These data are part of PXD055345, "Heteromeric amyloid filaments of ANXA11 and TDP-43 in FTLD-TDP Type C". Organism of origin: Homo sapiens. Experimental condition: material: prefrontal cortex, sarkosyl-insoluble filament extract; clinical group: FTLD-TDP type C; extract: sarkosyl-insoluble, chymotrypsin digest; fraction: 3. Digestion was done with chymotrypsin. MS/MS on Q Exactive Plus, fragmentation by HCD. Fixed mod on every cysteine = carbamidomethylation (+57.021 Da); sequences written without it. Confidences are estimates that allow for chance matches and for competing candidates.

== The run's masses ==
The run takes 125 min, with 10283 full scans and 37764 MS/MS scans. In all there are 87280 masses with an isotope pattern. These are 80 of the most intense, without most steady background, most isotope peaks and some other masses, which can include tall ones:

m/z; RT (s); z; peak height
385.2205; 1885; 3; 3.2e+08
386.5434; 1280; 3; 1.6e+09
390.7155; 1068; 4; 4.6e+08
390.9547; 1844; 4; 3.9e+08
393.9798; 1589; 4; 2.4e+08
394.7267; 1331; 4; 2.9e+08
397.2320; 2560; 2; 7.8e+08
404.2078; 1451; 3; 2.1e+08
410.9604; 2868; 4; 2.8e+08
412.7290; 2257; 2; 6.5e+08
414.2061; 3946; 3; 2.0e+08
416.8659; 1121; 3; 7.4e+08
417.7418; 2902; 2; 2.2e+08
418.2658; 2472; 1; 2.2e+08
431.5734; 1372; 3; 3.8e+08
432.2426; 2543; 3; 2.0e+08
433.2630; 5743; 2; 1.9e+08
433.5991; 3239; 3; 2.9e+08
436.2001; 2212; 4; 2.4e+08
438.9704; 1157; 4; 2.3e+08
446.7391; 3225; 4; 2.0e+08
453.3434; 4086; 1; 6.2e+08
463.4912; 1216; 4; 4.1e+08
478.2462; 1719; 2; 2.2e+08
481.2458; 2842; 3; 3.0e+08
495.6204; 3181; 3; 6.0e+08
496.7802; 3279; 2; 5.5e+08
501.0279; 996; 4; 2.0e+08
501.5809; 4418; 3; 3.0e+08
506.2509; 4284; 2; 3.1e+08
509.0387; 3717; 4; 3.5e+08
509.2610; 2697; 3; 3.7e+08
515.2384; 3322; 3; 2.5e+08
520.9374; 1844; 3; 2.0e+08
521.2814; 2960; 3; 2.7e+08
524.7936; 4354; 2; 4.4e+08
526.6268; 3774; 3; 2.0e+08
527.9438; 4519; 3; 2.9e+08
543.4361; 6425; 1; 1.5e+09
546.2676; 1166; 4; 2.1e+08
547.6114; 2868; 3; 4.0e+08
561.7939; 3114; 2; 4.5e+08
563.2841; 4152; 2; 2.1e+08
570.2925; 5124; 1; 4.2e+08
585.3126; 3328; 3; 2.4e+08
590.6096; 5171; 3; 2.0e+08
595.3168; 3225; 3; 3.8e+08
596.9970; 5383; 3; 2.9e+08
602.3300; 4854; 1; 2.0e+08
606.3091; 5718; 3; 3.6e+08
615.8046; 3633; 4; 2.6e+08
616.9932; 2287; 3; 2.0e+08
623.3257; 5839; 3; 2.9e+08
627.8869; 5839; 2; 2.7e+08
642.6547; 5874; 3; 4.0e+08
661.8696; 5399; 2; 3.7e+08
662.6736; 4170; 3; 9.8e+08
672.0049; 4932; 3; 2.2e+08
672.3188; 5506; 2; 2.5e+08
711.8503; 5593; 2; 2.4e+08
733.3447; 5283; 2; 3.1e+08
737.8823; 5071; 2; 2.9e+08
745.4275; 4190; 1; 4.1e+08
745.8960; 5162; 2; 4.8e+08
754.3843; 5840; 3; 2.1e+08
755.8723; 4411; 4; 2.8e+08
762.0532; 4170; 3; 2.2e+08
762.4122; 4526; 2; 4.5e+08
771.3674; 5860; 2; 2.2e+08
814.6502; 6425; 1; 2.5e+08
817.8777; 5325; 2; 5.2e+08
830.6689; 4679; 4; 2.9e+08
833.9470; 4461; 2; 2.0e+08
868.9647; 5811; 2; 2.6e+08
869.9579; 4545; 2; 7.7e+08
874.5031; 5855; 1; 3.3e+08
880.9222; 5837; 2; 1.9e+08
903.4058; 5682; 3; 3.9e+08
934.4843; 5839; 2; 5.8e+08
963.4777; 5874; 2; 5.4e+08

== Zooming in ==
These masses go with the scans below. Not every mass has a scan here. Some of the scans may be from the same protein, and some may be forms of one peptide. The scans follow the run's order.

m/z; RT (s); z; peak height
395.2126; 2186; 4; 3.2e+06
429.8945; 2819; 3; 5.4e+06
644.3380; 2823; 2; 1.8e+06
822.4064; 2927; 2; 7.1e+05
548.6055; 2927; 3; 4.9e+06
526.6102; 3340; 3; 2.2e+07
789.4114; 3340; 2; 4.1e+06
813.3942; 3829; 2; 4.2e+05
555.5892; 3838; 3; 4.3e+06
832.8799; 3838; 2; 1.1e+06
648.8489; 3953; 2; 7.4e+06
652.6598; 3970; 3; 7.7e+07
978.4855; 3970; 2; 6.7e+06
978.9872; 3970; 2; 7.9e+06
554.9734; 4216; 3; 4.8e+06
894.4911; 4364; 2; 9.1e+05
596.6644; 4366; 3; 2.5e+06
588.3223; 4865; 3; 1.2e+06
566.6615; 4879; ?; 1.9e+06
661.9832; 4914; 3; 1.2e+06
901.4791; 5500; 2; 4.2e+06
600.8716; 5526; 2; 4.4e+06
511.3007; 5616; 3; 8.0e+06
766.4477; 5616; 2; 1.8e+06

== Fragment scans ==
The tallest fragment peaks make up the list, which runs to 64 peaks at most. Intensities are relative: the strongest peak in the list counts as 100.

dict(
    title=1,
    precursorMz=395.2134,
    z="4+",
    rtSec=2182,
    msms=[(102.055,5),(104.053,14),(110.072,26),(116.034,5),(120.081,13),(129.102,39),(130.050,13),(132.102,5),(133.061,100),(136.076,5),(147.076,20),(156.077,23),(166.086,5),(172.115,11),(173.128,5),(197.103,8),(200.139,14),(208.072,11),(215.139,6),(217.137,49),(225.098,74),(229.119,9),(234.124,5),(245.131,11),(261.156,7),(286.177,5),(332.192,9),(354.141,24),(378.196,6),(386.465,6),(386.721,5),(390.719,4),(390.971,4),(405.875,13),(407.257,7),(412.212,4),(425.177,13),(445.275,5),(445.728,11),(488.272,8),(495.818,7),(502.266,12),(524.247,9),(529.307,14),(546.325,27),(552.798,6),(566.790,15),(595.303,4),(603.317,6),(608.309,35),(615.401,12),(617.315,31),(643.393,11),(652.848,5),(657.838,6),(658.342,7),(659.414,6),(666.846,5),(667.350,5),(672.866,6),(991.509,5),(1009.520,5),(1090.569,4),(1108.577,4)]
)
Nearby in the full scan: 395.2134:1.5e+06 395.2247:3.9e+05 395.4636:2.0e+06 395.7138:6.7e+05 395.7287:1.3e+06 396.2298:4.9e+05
Best match: SHEAVKTHIETVIN, 0.99
Assigned peaks:
mz,ion
102.055,imm E
110.072,imm H
116.034,y1-NH3
133.061,y1
197.103,a2
225.098,b2
229.119,y2-NH3
354.141,b3
378.196,b10^3
425.177,b4
445.728,b8^2
502.266,b9^2
524.247,b5
566.790,b10^2
608.309,b11-H2O^2
617.315,b11^2
657.838,b12-H2O^2
658.342,b12-H2O^2 13C
666.846,b12^2
667.350,b12^2 13C

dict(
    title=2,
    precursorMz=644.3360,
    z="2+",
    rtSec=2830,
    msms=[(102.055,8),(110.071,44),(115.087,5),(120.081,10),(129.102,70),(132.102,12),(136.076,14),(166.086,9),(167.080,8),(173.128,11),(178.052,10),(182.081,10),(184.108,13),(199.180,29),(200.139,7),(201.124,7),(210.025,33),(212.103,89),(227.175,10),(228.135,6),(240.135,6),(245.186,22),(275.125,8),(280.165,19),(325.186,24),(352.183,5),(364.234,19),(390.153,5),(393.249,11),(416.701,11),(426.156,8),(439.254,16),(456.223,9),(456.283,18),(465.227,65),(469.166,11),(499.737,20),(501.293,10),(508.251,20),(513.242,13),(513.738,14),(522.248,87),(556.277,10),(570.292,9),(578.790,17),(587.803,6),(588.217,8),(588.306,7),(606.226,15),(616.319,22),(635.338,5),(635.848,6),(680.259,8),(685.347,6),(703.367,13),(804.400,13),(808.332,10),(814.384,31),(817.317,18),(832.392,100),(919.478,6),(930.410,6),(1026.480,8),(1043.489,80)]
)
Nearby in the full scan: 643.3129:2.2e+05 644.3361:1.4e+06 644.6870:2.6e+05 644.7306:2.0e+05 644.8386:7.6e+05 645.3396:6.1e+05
Best match: IIHHDSEPNLL, 0.99
Assigned peaks:
mz,ion
102.055,imm E
110.071,imm H
132.102,y1
184.108,internal-PN-CO
199.180,a2
200.139,internal-NL-CO
212.103,internal-PN
227.175,b2
228.135,internal-NL
245.186,y2
275.125,internal-HH
325.186,internal-PNL
352.183,b6^2
364.234,b3
390.153,internal-HHD
416.701,b7^2
439.254,y4-NH3
456.223,b8-H2O^2
456.283,y4
465.227,b8^2
469.166,internal-HDSE
501.293,b4
513.242,b9-H2O^2
513.738,b9-NH3^2
522.248,b9^2
578.790,b10^2
616.319,b5
635.338,prec-H2O^2
685.347,b6-H2O
804.400,a7
814.384,b7-H2O
832.392,b7
1043.489,b9

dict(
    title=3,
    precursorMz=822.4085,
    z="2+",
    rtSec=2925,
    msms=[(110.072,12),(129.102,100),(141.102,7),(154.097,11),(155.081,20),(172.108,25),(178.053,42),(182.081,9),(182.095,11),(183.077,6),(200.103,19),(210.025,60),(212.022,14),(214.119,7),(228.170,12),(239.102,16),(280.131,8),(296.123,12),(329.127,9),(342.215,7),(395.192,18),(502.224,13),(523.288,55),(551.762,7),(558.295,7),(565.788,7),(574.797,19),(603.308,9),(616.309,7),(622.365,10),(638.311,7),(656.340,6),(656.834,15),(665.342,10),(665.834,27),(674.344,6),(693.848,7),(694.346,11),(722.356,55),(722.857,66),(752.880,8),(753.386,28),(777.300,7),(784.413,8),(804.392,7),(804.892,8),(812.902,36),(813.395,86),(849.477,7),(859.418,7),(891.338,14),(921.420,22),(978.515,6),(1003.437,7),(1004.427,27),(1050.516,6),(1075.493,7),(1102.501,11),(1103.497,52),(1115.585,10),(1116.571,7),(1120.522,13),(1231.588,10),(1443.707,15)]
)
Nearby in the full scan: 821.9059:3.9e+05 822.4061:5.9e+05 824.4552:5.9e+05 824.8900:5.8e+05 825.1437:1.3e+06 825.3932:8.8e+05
Best match: QAPACHENLVKVGGY at M+1, 0.99
Assigned peaks:
mz,ion
110.072,imm H
172.108,a2
182.081,y1
182.095,b2-H2O
183.077,b2-NH3
200.103,b2
214.119,internal-VGG
228.170,internal-VK
239.102,y2
280.131,b3-NH3
296.123,y3
329.127,internal-PAC
342.215,internal-KVGG
395.192,y4
502.224,b9-H2O^2
523.288,y5
551.762,b10-H2O^2
558.295,y10^2
638.311,y11^2
665.342,b12-H2O^2
665.834,b12-NH3^2
674.344,b12^2
693.848,b13-H2O^2
694.346,b13-NH3^2
722.356,y13^2
722.857,b14-NH3^2
777.300,b7-NH3
812.902,prec-H2O^2
813.395,prec-NH3^2
849.477,y8
891.338,b8-NH3
978.515,y9
1003.437,b9-H2O
1004.427,b9-NH3
1102.501,b10-H2O
1103.497,b10-NH3
1115.585,y10
1120.522,b10
1231.588,b11-NH3
1443.707,y13

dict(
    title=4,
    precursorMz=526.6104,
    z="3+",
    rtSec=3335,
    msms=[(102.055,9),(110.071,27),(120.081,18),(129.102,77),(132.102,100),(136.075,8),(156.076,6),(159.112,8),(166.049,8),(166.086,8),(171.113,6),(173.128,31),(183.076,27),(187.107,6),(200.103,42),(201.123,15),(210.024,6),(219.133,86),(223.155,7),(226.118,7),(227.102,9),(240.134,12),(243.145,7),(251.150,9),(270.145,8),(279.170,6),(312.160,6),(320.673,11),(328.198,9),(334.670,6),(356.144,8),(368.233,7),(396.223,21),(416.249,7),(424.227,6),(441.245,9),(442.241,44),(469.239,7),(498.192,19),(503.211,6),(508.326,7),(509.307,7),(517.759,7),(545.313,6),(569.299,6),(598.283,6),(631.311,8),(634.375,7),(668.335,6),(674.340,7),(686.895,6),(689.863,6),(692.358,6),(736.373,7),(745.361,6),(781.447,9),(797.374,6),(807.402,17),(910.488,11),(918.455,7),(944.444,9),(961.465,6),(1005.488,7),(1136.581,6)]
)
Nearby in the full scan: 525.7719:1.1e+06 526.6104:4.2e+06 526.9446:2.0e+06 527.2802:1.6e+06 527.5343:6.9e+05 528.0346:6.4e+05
Best match: AQKNPEEFKTSVSL, 0.99
Assigned peaks:
mz,ion
102.055,imm E
120.081,imm F
132.102,y1
159.112,internal-SV-CO
183.076,b2-NH3
187.107,internal-SV
200.103,b2
201.123,y2-H2O
219.133,y2
227.102,internal-PE
243.145,internal-KN
328.198,b3
334.670,b6^2
356.144,internal-PEE
416.249,internal-KTSV
424.227,b4-H2O
442.241,b4
469.239,internal-KNPE
503.211,internal-PEEF
631.311,internal-PEEFK
634.375,y6
668.335,b6
689.863,y12^2
781.447,y7
797.374,b7
910.488,y8
944.444,b8
1136.581,y10

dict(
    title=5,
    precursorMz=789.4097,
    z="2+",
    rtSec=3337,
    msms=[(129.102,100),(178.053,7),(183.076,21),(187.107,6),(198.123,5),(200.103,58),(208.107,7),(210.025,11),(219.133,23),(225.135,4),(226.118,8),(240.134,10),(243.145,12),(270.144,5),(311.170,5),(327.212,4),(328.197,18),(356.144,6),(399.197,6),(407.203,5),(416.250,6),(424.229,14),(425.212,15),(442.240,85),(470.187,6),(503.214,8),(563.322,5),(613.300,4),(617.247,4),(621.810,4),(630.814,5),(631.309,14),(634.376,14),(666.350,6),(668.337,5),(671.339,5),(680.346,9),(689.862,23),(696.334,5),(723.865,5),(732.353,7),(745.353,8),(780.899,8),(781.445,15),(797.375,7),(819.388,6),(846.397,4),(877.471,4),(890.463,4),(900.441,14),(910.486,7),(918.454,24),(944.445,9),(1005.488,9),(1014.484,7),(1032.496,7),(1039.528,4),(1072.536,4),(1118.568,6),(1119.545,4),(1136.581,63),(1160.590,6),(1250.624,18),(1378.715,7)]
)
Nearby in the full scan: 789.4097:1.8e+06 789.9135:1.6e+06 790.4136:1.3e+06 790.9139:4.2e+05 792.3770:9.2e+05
The same neutral mass as scan 4, at another charge and at about the same time. Recurring here: scan 4's b7, b8, y2, y6, y7, y8, y10 and y12^2.
Best match: AQKNPEEFKTSVSL, 0.99
Assigned peaks:
mz,ion
183.076,b2-NH3
187.107,internal-SV
200.103,b2
219.133,y2
243.145,internal-KN
311.170,b3-NH3
328.197,b3
356.144,internal-PEE
416.250,internal-KTSV
424.229,b4-H2O
425.212,b4-NH3
442.240,b4
470.187,internal-NPEE
503.214,internal-PEEF
621.810,b11-H2O^2
630.814,b11^2
631.309,internal-PEEFK
634.376,y6
668.337,b6
671.339,b12-H2O^2
680.346,b12^2
689.862,y12^2
723.865,b13^2
732.353,internal-PEEFKT
780.899,prec-NH3^2
781.445,y7
797.375,b7
910.486,y8
944.445,b8
1039.528,y9
1072.536,b9
1118.568,y10-H2O
1119.545,y10-NH3
1136.581,y10
1250.624,y11
1378.715,y12

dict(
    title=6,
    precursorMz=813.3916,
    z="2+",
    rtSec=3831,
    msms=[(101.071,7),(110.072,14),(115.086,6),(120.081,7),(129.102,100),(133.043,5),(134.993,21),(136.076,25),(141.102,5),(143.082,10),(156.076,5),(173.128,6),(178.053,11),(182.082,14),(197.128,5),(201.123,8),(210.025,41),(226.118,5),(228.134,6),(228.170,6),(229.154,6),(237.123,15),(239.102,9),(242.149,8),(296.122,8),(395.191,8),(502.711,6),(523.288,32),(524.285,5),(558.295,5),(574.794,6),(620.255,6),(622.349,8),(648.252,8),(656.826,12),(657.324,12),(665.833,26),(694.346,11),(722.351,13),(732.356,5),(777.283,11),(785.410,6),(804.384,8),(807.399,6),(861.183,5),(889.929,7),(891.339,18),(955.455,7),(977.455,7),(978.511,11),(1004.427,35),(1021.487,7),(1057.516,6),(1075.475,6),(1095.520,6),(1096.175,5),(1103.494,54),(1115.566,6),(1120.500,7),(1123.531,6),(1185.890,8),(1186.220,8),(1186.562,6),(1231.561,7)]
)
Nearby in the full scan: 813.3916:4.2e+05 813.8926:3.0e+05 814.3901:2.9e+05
Best match: (-17.03)-QAPACHENLVKVGGY, 0.99
Assigned peaks:
mz,ion
101.071,imm Q
110.072,imm H
133.043,imm C(cam)
136.076,imm Y
182.082,y1
228.134,internal-NL
228.170,internal-VK
239.102,y2
296.122,y3
395.191,y4
502.711,b9^2
523.288,y5
558.295,y10^2
620.255,a6
622.349,y6
648.252,b6
656.826,b12-H2O^2
657.324,b12-NH3^2
665.833,b12^2
694.346,b13^2
722.351,y13^2
777.283,b7
804.384,prec-H2O^2
891.339,b8
978.511,y9
1004.427,b9
1103.494,b10
1115.566,y10

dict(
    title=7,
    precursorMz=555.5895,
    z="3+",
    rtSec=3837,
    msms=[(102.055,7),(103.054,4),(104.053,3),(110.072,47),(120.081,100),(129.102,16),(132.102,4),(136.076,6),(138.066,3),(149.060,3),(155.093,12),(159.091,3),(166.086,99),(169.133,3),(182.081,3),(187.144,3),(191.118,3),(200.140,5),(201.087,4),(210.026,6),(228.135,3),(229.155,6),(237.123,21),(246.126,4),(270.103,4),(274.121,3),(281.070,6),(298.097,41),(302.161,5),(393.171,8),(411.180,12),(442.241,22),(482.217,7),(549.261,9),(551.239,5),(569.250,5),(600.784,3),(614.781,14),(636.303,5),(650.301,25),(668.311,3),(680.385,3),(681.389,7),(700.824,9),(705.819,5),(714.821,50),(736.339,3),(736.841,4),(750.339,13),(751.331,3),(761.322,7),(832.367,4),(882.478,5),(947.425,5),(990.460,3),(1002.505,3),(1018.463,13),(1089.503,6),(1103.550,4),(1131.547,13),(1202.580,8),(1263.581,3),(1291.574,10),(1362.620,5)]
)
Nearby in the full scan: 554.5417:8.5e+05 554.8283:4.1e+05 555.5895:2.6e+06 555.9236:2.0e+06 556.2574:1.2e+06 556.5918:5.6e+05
Best match: HCIASVGSREMAEAF, 0.99
Assigned peaks:
mz,ion
102.055,imm E
104.053,imm M
110.072,imm H
120.081,imm F
166.086,y1
201.087,internal-AE
237.123,y2
246.126,internal-CI-CO
270.103,a2
274.121,internal-CI
298.097,b2
393.171,b3-H2O
411.180,b3
482.217,b4
549.261,b10^2
551.239,b5-H2O
569.250,b5
614.781,b11^2
650.301,b12^2
705.819,b13-H2O^2
714.821,b13^2
750.339,b14^2

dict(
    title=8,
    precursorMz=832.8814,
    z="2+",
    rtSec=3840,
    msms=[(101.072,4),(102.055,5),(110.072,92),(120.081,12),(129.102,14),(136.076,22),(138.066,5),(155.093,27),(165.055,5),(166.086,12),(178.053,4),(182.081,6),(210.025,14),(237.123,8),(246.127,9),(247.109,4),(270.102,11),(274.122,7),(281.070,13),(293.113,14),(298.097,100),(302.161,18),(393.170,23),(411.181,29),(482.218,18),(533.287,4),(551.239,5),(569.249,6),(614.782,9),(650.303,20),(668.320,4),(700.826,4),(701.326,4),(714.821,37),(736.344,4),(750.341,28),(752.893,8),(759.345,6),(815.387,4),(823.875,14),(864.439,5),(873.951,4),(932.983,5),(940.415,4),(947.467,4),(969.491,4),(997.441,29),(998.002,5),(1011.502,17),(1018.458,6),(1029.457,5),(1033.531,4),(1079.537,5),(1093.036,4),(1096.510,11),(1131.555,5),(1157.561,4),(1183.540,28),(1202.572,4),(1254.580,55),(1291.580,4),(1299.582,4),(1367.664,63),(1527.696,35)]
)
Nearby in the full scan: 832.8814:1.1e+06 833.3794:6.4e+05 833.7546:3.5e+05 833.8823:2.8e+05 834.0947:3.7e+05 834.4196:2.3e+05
The same neutral mass as scan 7, at another charge and at about the same time. The peaks in common include that scan's b4, b5, b11^2, b12^2, b13^2, b14^2, y1 and y2.
Best match: HCIASVGSREMAEAF, 0.99
Assigned peaks:
mz,ion
102.055,imm E
110.072,imm H
120.081,imm F
166.086,y1
237.123,y2
246.127,internal-CI-CO
270.102,a2
274.122,internal-CI
298.097,b2
393.170,b3-H2O
411.181,b3
482.218,b4
551.239,b5-H2O
569.249,b5
614.782,b11^2
650.303,b12^2
668.320,b6
714.821,b13^2
750.341,b14^2
823.875,prec-H2O^2
940.415,y8
997.441,y9
1096.510,y10
1183.540,y11
1254.580,y12
1299.582,b12
1367.664,y13
1527.696,y14

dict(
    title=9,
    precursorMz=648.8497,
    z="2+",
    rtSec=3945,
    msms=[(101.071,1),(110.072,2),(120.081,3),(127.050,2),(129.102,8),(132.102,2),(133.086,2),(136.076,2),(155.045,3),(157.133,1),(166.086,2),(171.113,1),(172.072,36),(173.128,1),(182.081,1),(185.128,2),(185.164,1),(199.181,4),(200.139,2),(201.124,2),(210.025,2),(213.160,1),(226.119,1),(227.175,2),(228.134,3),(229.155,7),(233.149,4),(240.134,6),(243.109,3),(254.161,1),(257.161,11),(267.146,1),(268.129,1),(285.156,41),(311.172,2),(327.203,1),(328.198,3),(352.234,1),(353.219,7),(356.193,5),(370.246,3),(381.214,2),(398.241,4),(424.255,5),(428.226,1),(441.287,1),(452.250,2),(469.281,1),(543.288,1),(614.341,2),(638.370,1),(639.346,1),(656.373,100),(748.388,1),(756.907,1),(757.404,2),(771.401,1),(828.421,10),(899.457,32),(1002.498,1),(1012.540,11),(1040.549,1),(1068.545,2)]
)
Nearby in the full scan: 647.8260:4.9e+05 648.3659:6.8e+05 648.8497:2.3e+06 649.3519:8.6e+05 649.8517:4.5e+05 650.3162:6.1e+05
Best match: GNLIAGDPRSSPL, 0.98
Assigned peaks:
mz,ion
132.102,y1
155.045,b2-NH3
157.133,internal-IA-CO
172.072,b2
185.128,internal-IA
199.181,internal-LI-CO
200.139,internal-NL-CO
227.175,internal-LI
228.134,internal-NL
229.155,y2
254.161,internal-PR
257.161,a3
267.146,b3-H2O
268.129,b3-NH3
285.156,b3
370.246,a4
381.214,b4-NH3
398.241,b4
428.226,internal-PRSS
452.250,b5-NH3
469.281,b5
639.346,y6-NH3
656.373,y6
771.401,y7
828.421,y8
899.457,y9
1012.540,y10
1040.549,a11
1068.545,b11

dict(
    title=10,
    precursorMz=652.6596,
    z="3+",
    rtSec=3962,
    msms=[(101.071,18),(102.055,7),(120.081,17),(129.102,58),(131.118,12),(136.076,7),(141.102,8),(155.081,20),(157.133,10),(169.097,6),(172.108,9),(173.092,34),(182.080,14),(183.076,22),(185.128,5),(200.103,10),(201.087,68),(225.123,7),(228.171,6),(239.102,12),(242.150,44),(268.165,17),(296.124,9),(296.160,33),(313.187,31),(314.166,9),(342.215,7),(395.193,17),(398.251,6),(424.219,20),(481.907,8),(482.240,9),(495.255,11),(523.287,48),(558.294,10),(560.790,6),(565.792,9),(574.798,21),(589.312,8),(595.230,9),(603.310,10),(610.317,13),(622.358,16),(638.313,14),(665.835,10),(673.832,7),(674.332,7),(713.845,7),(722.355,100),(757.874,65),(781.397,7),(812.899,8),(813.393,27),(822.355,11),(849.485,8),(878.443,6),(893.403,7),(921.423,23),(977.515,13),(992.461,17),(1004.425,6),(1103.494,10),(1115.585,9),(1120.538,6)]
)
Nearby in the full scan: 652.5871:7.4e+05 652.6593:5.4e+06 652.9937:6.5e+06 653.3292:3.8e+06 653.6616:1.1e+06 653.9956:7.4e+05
Compared with scan 6, the neutral mass is about 330.19 Da heavier. The peaks in common include scan 6's y2, y3, y4, y5, y6, y10, y10^2 and y13^2.
Best match: EALQAPACHENLVKVGGY, 0.99
Assigned peaks:
mz,ion
101.071,imm Q
102.055,a1
136.076,imm Y
141.102,internal-AP-CO
157.133,internal-AL-CO
169.097,internal-AP
172.108,internal-QA-CO
173.092,a2
182.080,y1
183.076,b2-H2O
185.128,internal-AL
200.103,internal-QA
201.087,b2
228.171,internal-VK
239.102,y2
242.150,internal-LQ
296.124,y3
296.160,b3-H2O
313.187,internal-ALQ
314.166,b3
342.215,internal-KVGG
395.193,y4
424.219,b4-H2O
495.255,b5-H2O
523.287,y5
558.294,y10^2
595.230,internal-PACHE
610.317,b6
622.358,y6
638.313,y11^2
673.832,y12^2
674.332,y12^2 13C
713.845,y13-NH3^2
722.355,y13^2
757.874,y14^2
781.397,b14^2
812.899,y15-H2O^2
813.393,y15-NH3^2
849.485,y8
878.443,y16^2
1115.585,y10

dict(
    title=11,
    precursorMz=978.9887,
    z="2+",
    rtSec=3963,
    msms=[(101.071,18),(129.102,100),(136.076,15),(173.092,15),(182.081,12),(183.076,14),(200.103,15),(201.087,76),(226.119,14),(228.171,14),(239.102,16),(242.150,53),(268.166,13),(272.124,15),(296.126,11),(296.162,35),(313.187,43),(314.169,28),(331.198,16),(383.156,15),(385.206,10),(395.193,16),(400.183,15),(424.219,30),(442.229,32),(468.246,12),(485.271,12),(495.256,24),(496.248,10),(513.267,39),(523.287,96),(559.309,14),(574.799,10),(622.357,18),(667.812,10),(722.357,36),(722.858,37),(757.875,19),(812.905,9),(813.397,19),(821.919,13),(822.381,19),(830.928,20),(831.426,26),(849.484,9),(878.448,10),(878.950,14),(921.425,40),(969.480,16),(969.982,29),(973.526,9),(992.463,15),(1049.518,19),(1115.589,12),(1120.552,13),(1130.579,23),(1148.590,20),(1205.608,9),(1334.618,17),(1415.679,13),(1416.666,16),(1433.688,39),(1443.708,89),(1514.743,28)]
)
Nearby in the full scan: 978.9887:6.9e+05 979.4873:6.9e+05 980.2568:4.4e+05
Best match: EALQAPACHENLVKVGGY at M+1, 0.99
Assigned peaks:
mz,ion
101.071,imm Q
136.076,imm Y
173.092,a2
182.081,y1
183.076,b2-H2O
200.103,internal-QA
201.087,b2
228.171,internal-VK
239.102,y2
242.150,internal-LQ
296.126,y3
296.162,b3-H2O
313.187,internal-ALQ
314.169,b3
395.193,y4
424.219,b4-H2O
442.229,b4
485.271,a5
495.256,b5-H2O
513.267,b5
523.287,y5
622.357,y6
667.812,b12^2
722.357,y13^2
722.858,y13^2 13C
757.875,y14^2
812.905,y15-H2O^2
813.397,y15-NH3^2
830.928,b15^2
831.426,b15^2 13C
849.484,y8
878.448,y16^2
878.950,b17-H2O^2
969.480,prec-H2O^2
969.982,prec-NH3^2
1115.589,y10
1334.618,b12
1415.679,b13-H2O
1416.666,b13-NH3
1433.688,b13
1443.708,y13
1514.743,y14

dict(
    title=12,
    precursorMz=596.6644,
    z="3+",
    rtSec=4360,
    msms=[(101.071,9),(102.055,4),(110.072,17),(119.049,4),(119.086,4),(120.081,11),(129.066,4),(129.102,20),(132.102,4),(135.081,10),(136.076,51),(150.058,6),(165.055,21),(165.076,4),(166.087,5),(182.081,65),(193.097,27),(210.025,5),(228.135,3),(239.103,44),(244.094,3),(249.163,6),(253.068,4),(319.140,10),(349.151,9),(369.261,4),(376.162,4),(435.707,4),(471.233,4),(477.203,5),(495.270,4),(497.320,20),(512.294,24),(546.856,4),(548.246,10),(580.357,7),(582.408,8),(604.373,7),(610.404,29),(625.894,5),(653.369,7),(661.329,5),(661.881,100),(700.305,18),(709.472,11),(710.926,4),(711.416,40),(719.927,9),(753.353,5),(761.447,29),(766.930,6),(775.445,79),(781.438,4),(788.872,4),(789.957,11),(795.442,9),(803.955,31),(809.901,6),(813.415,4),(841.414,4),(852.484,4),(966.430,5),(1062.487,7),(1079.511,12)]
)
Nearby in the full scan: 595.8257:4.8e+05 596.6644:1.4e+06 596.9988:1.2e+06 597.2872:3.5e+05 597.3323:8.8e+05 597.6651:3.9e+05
Best match: RVIQIVINRDDVQGY, 0.99
Assigned peaks:
mz,ion
101.071,imm Q
120.081,b2-NH3^2
136.076,imm Y
182.081,y1
228.135,internal-IN
239.103,y2
249.163,b4^2
349.151,y3-H2O
369.261,b3
497.320,b4
546.856,b9^2
582.408,a5
604.373,b10^2
610.404,b5
653.369,b11-NH3^2
661.881,b11^2
709.472,b6
711.416,b12^2
766.930,b13-NH3^2
775.445,b13^2
795.442,b14-NH3^2
803.955,b14^2
966.430,y8
1062.487,y9-NH3
1079.511,y9

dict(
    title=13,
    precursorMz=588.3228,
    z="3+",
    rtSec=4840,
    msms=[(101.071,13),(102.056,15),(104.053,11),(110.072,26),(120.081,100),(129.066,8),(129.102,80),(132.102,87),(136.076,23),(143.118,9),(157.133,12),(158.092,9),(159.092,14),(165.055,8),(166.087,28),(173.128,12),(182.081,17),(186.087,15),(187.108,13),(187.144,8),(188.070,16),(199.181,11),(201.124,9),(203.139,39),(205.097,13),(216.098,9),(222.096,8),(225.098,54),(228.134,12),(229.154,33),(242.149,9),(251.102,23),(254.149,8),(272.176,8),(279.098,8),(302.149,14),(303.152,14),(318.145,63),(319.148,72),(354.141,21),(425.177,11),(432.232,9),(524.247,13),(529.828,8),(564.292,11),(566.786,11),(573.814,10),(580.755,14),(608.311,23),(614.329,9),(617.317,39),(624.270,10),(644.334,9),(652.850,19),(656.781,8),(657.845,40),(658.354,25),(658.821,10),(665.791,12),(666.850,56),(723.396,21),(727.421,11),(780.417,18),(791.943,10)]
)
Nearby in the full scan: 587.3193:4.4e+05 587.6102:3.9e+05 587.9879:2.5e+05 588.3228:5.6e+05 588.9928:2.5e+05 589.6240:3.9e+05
Best match: SHEAVKTHIETVINAL at M+1, 0.99
Assigned peaks:
mz,ion
102.056,imm E
110.072,imm H
132.102,y1
203.139,y2
225.098,b2
354.141,b3
425.177,b4
524.247,b5
566.786,b10^2
608.311,b11-H2O^2
617.317,b11^2
657.845,b12-H2O^2
666.850,b12^2
723.396,b13^2
780.417,b14^2

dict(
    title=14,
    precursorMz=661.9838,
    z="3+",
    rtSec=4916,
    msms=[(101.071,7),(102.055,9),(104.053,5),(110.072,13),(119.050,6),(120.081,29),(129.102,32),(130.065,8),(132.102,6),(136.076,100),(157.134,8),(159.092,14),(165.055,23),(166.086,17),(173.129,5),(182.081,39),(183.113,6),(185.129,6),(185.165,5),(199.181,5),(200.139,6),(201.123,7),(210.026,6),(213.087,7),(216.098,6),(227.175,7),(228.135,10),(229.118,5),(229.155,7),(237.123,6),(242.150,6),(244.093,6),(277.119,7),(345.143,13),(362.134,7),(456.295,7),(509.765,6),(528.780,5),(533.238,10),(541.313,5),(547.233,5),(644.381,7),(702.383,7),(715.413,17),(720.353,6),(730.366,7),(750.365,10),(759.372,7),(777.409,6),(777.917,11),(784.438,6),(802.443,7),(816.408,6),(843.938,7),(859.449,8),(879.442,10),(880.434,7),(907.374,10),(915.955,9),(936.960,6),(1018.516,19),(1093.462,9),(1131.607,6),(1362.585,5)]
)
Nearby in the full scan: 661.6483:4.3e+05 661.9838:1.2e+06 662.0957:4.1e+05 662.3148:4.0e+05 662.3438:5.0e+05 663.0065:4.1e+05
Best match: SRIVTSASTDLQDYTYY at M+1, 0.99
Assigned peaks:
mz,ion
101.071,imm Q
136.076,imm Y
182.081,y1
345.143,y2
456.295,b4
509.765,b10^2
644.381,b6
715.413,b7
784.438,b8-H2O
802.443,b8
1018.516,b10
1131.607,b11

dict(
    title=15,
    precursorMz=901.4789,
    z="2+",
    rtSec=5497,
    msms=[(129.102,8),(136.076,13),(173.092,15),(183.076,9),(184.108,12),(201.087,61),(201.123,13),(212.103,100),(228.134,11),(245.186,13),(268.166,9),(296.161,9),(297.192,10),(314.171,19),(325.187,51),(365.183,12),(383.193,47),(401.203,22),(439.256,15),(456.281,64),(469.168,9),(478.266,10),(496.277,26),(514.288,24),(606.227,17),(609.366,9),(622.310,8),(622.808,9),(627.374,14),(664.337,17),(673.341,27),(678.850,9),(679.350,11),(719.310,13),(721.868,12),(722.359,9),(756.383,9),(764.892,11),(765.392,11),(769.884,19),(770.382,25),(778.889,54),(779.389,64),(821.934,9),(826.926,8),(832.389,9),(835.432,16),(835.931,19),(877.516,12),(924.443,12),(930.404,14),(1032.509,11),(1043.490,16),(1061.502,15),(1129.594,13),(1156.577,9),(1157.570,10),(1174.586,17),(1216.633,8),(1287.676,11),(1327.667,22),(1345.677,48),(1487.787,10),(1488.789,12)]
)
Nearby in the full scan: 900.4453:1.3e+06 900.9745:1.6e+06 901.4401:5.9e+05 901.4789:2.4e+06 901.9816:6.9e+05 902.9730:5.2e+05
Best match: EAISLIIHHDSEPNLL at M+1, 0.99
Assigned peaks:
mz,ion
173.092,a2
183.076,b2-H2O
184.108,internal-PN-CO
201.087,b2
201.123,internal-IS
212.103,internal-PN
228.134,internal-NL
245.186,y2
296.161,b3-H2O
314.171,b3
325.187,internal-PNL
383.193,b4-H2O
401.203,b4
456.281,y4
469.168,internal-HDSE
496.277,b5-H2O
514.288,b5
609.366,b6-H2O
627.374,b6
664.337,b12-H2O^2
673.341,b12^2
721.868,b13^2
769.884,b14-H2O^2
770.382,b14-NH3^2
778.889,b14^2
779.389,b14^2 13C
826.926,b15-NH3^2
835.432,b15^2
835.931,b15^2 13C
877.516,b8
924.443,y8
1043.490,y9-H2O
1061.502,y9
1129.594,b10
1156.577,y10-H2O
1157.570,y10-NH3
1174.586,y10
1216.633,b11
1287.676,y11
1327.667,b12-H2O
1345.677,b12
1487.787,y13
1488.789,y13 13C

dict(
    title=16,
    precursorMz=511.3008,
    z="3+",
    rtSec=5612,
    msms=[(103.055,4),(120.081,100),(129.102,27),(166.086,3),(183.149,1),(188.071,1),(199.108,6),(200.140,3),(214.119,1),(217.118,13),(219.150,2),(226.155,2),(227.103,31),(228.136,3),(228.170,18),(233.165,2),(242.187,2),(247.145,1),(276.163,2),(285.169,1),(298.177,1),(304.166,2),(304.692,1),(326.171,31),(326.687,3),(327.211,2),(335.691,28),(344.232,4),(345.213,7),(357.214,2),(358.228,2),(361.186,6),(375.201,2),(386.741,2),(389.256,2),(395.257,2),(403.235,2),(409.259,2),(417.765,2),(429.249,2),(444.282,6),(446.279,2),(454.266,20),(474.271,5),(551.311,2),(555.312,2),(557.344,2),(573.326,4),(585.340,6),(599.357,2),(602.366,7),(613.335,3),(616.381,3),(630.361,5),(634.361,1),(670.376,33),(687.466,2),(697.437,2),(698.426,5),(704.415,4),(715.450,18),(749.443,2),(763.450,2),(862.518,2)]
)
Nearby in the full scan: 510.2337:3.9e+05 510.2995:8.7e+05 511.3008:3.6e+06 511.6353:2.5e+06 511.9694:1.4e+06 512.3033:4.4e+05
Best match: IKFVNLFPEVKPT, 0.99
Assigned peaks:
mz,ion
120.081,imm F
199.108,y2-H2O
200.140,internal-NL-CO
214.119,internal-VN
217.118,y2
219.150,internal-FV-CO
226.155,internal-KP
227.103,internal-PE
228.136,internal-NL
228.170,internal-VK
242.187,b2
247.145,internal-FV
326.171,internal-PEV
326.687,y6-H2O^2
335.691,y6^2
345.213,y3
357.214,internal-EVK
358.228,b6^2
361.186,internal-FVN
375.201,internal-NLF
389.256,b3
444.282,y4
454.266,internal-PEVK
474.271,internal-FVNL
555.312,y5-H2O
573.326,y5
585.340,b5-NH3
602.366,b5
670.376,y6
697.437,b6-H2O
698.426,b6-NH3
715.450,b6
862.518,b7

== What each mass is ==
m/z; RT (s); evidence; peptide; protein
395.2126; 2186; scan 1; SHEAVKTHIETVIN; AP2A2
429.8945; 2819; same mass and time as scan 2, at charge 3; IIHHDSEPNLL; AP2A2
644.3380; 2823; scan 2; IIHHDSEPNLL; AP2A2
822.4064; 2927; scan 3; QAPACHENLVKVGGY at M+1; AP2A2
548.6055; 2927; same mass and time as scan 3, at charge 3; QAPACHENLVKVGGY at M+1; AP2A2
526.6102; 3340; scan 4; AQKNPEEFKTSVSL; AP2A2
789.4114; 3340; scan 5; AQKNPEEFKTSVSL; AP2A2
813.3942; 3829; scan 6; (-17.03)-QAPACHENLVKVGGY; AP2A2
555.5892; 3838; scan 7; HCIASVGSREMAEAF; AP2A2
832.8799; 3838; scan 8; HCIASVGSREMAEAF; AP2A2
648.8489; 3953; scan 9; GNLIAGDPRSSPL; AP2A2
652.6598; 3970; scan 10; EALQAPACHENLVKVGGY; AP2A2
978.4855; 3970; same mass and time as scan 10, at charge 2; EALQAPACHENLVKVGGY; AP2A2
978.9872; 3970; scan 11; EALQAPACHENLVKVGGY at M+1; AP2A2
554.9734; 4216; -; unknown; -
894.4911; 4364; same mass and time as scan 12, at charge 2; RVIQIVINRDDVQGY; AP2A2
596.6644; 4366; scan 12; RVIQIVINRDDVQGY; AP2A2
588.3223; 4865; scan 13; SHEAVKTHIETVINAL at M+1; AP2A2
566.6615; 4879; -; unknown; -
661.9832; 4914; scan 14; SRIVTSASTDLQDYTYY at M+1; AP2A2
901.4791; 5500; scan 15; EAISLIIHHDSEPNLL at M+1; AP2A2
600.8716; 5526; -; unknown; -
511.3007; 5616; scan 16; IKFVNLFPEVKPT; AP2A2
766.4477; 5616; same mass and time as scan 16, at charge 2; IKFVNLFPEVKPT; AP2A2

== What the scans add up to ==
- Scans 1, 2, 3, 4, 5, 6, 7, 8, 9, 10, 11, 12, 13, 14, 15 and 16: 12 peptides of AP-2 complex subunit alpha-2 (AP2A2, O94973). These scans cover residues 133-147, 215-228, 234-250, 311-326, 361-376, 463-477, 484-501, 507-519 and 545-557 of its 939 residues.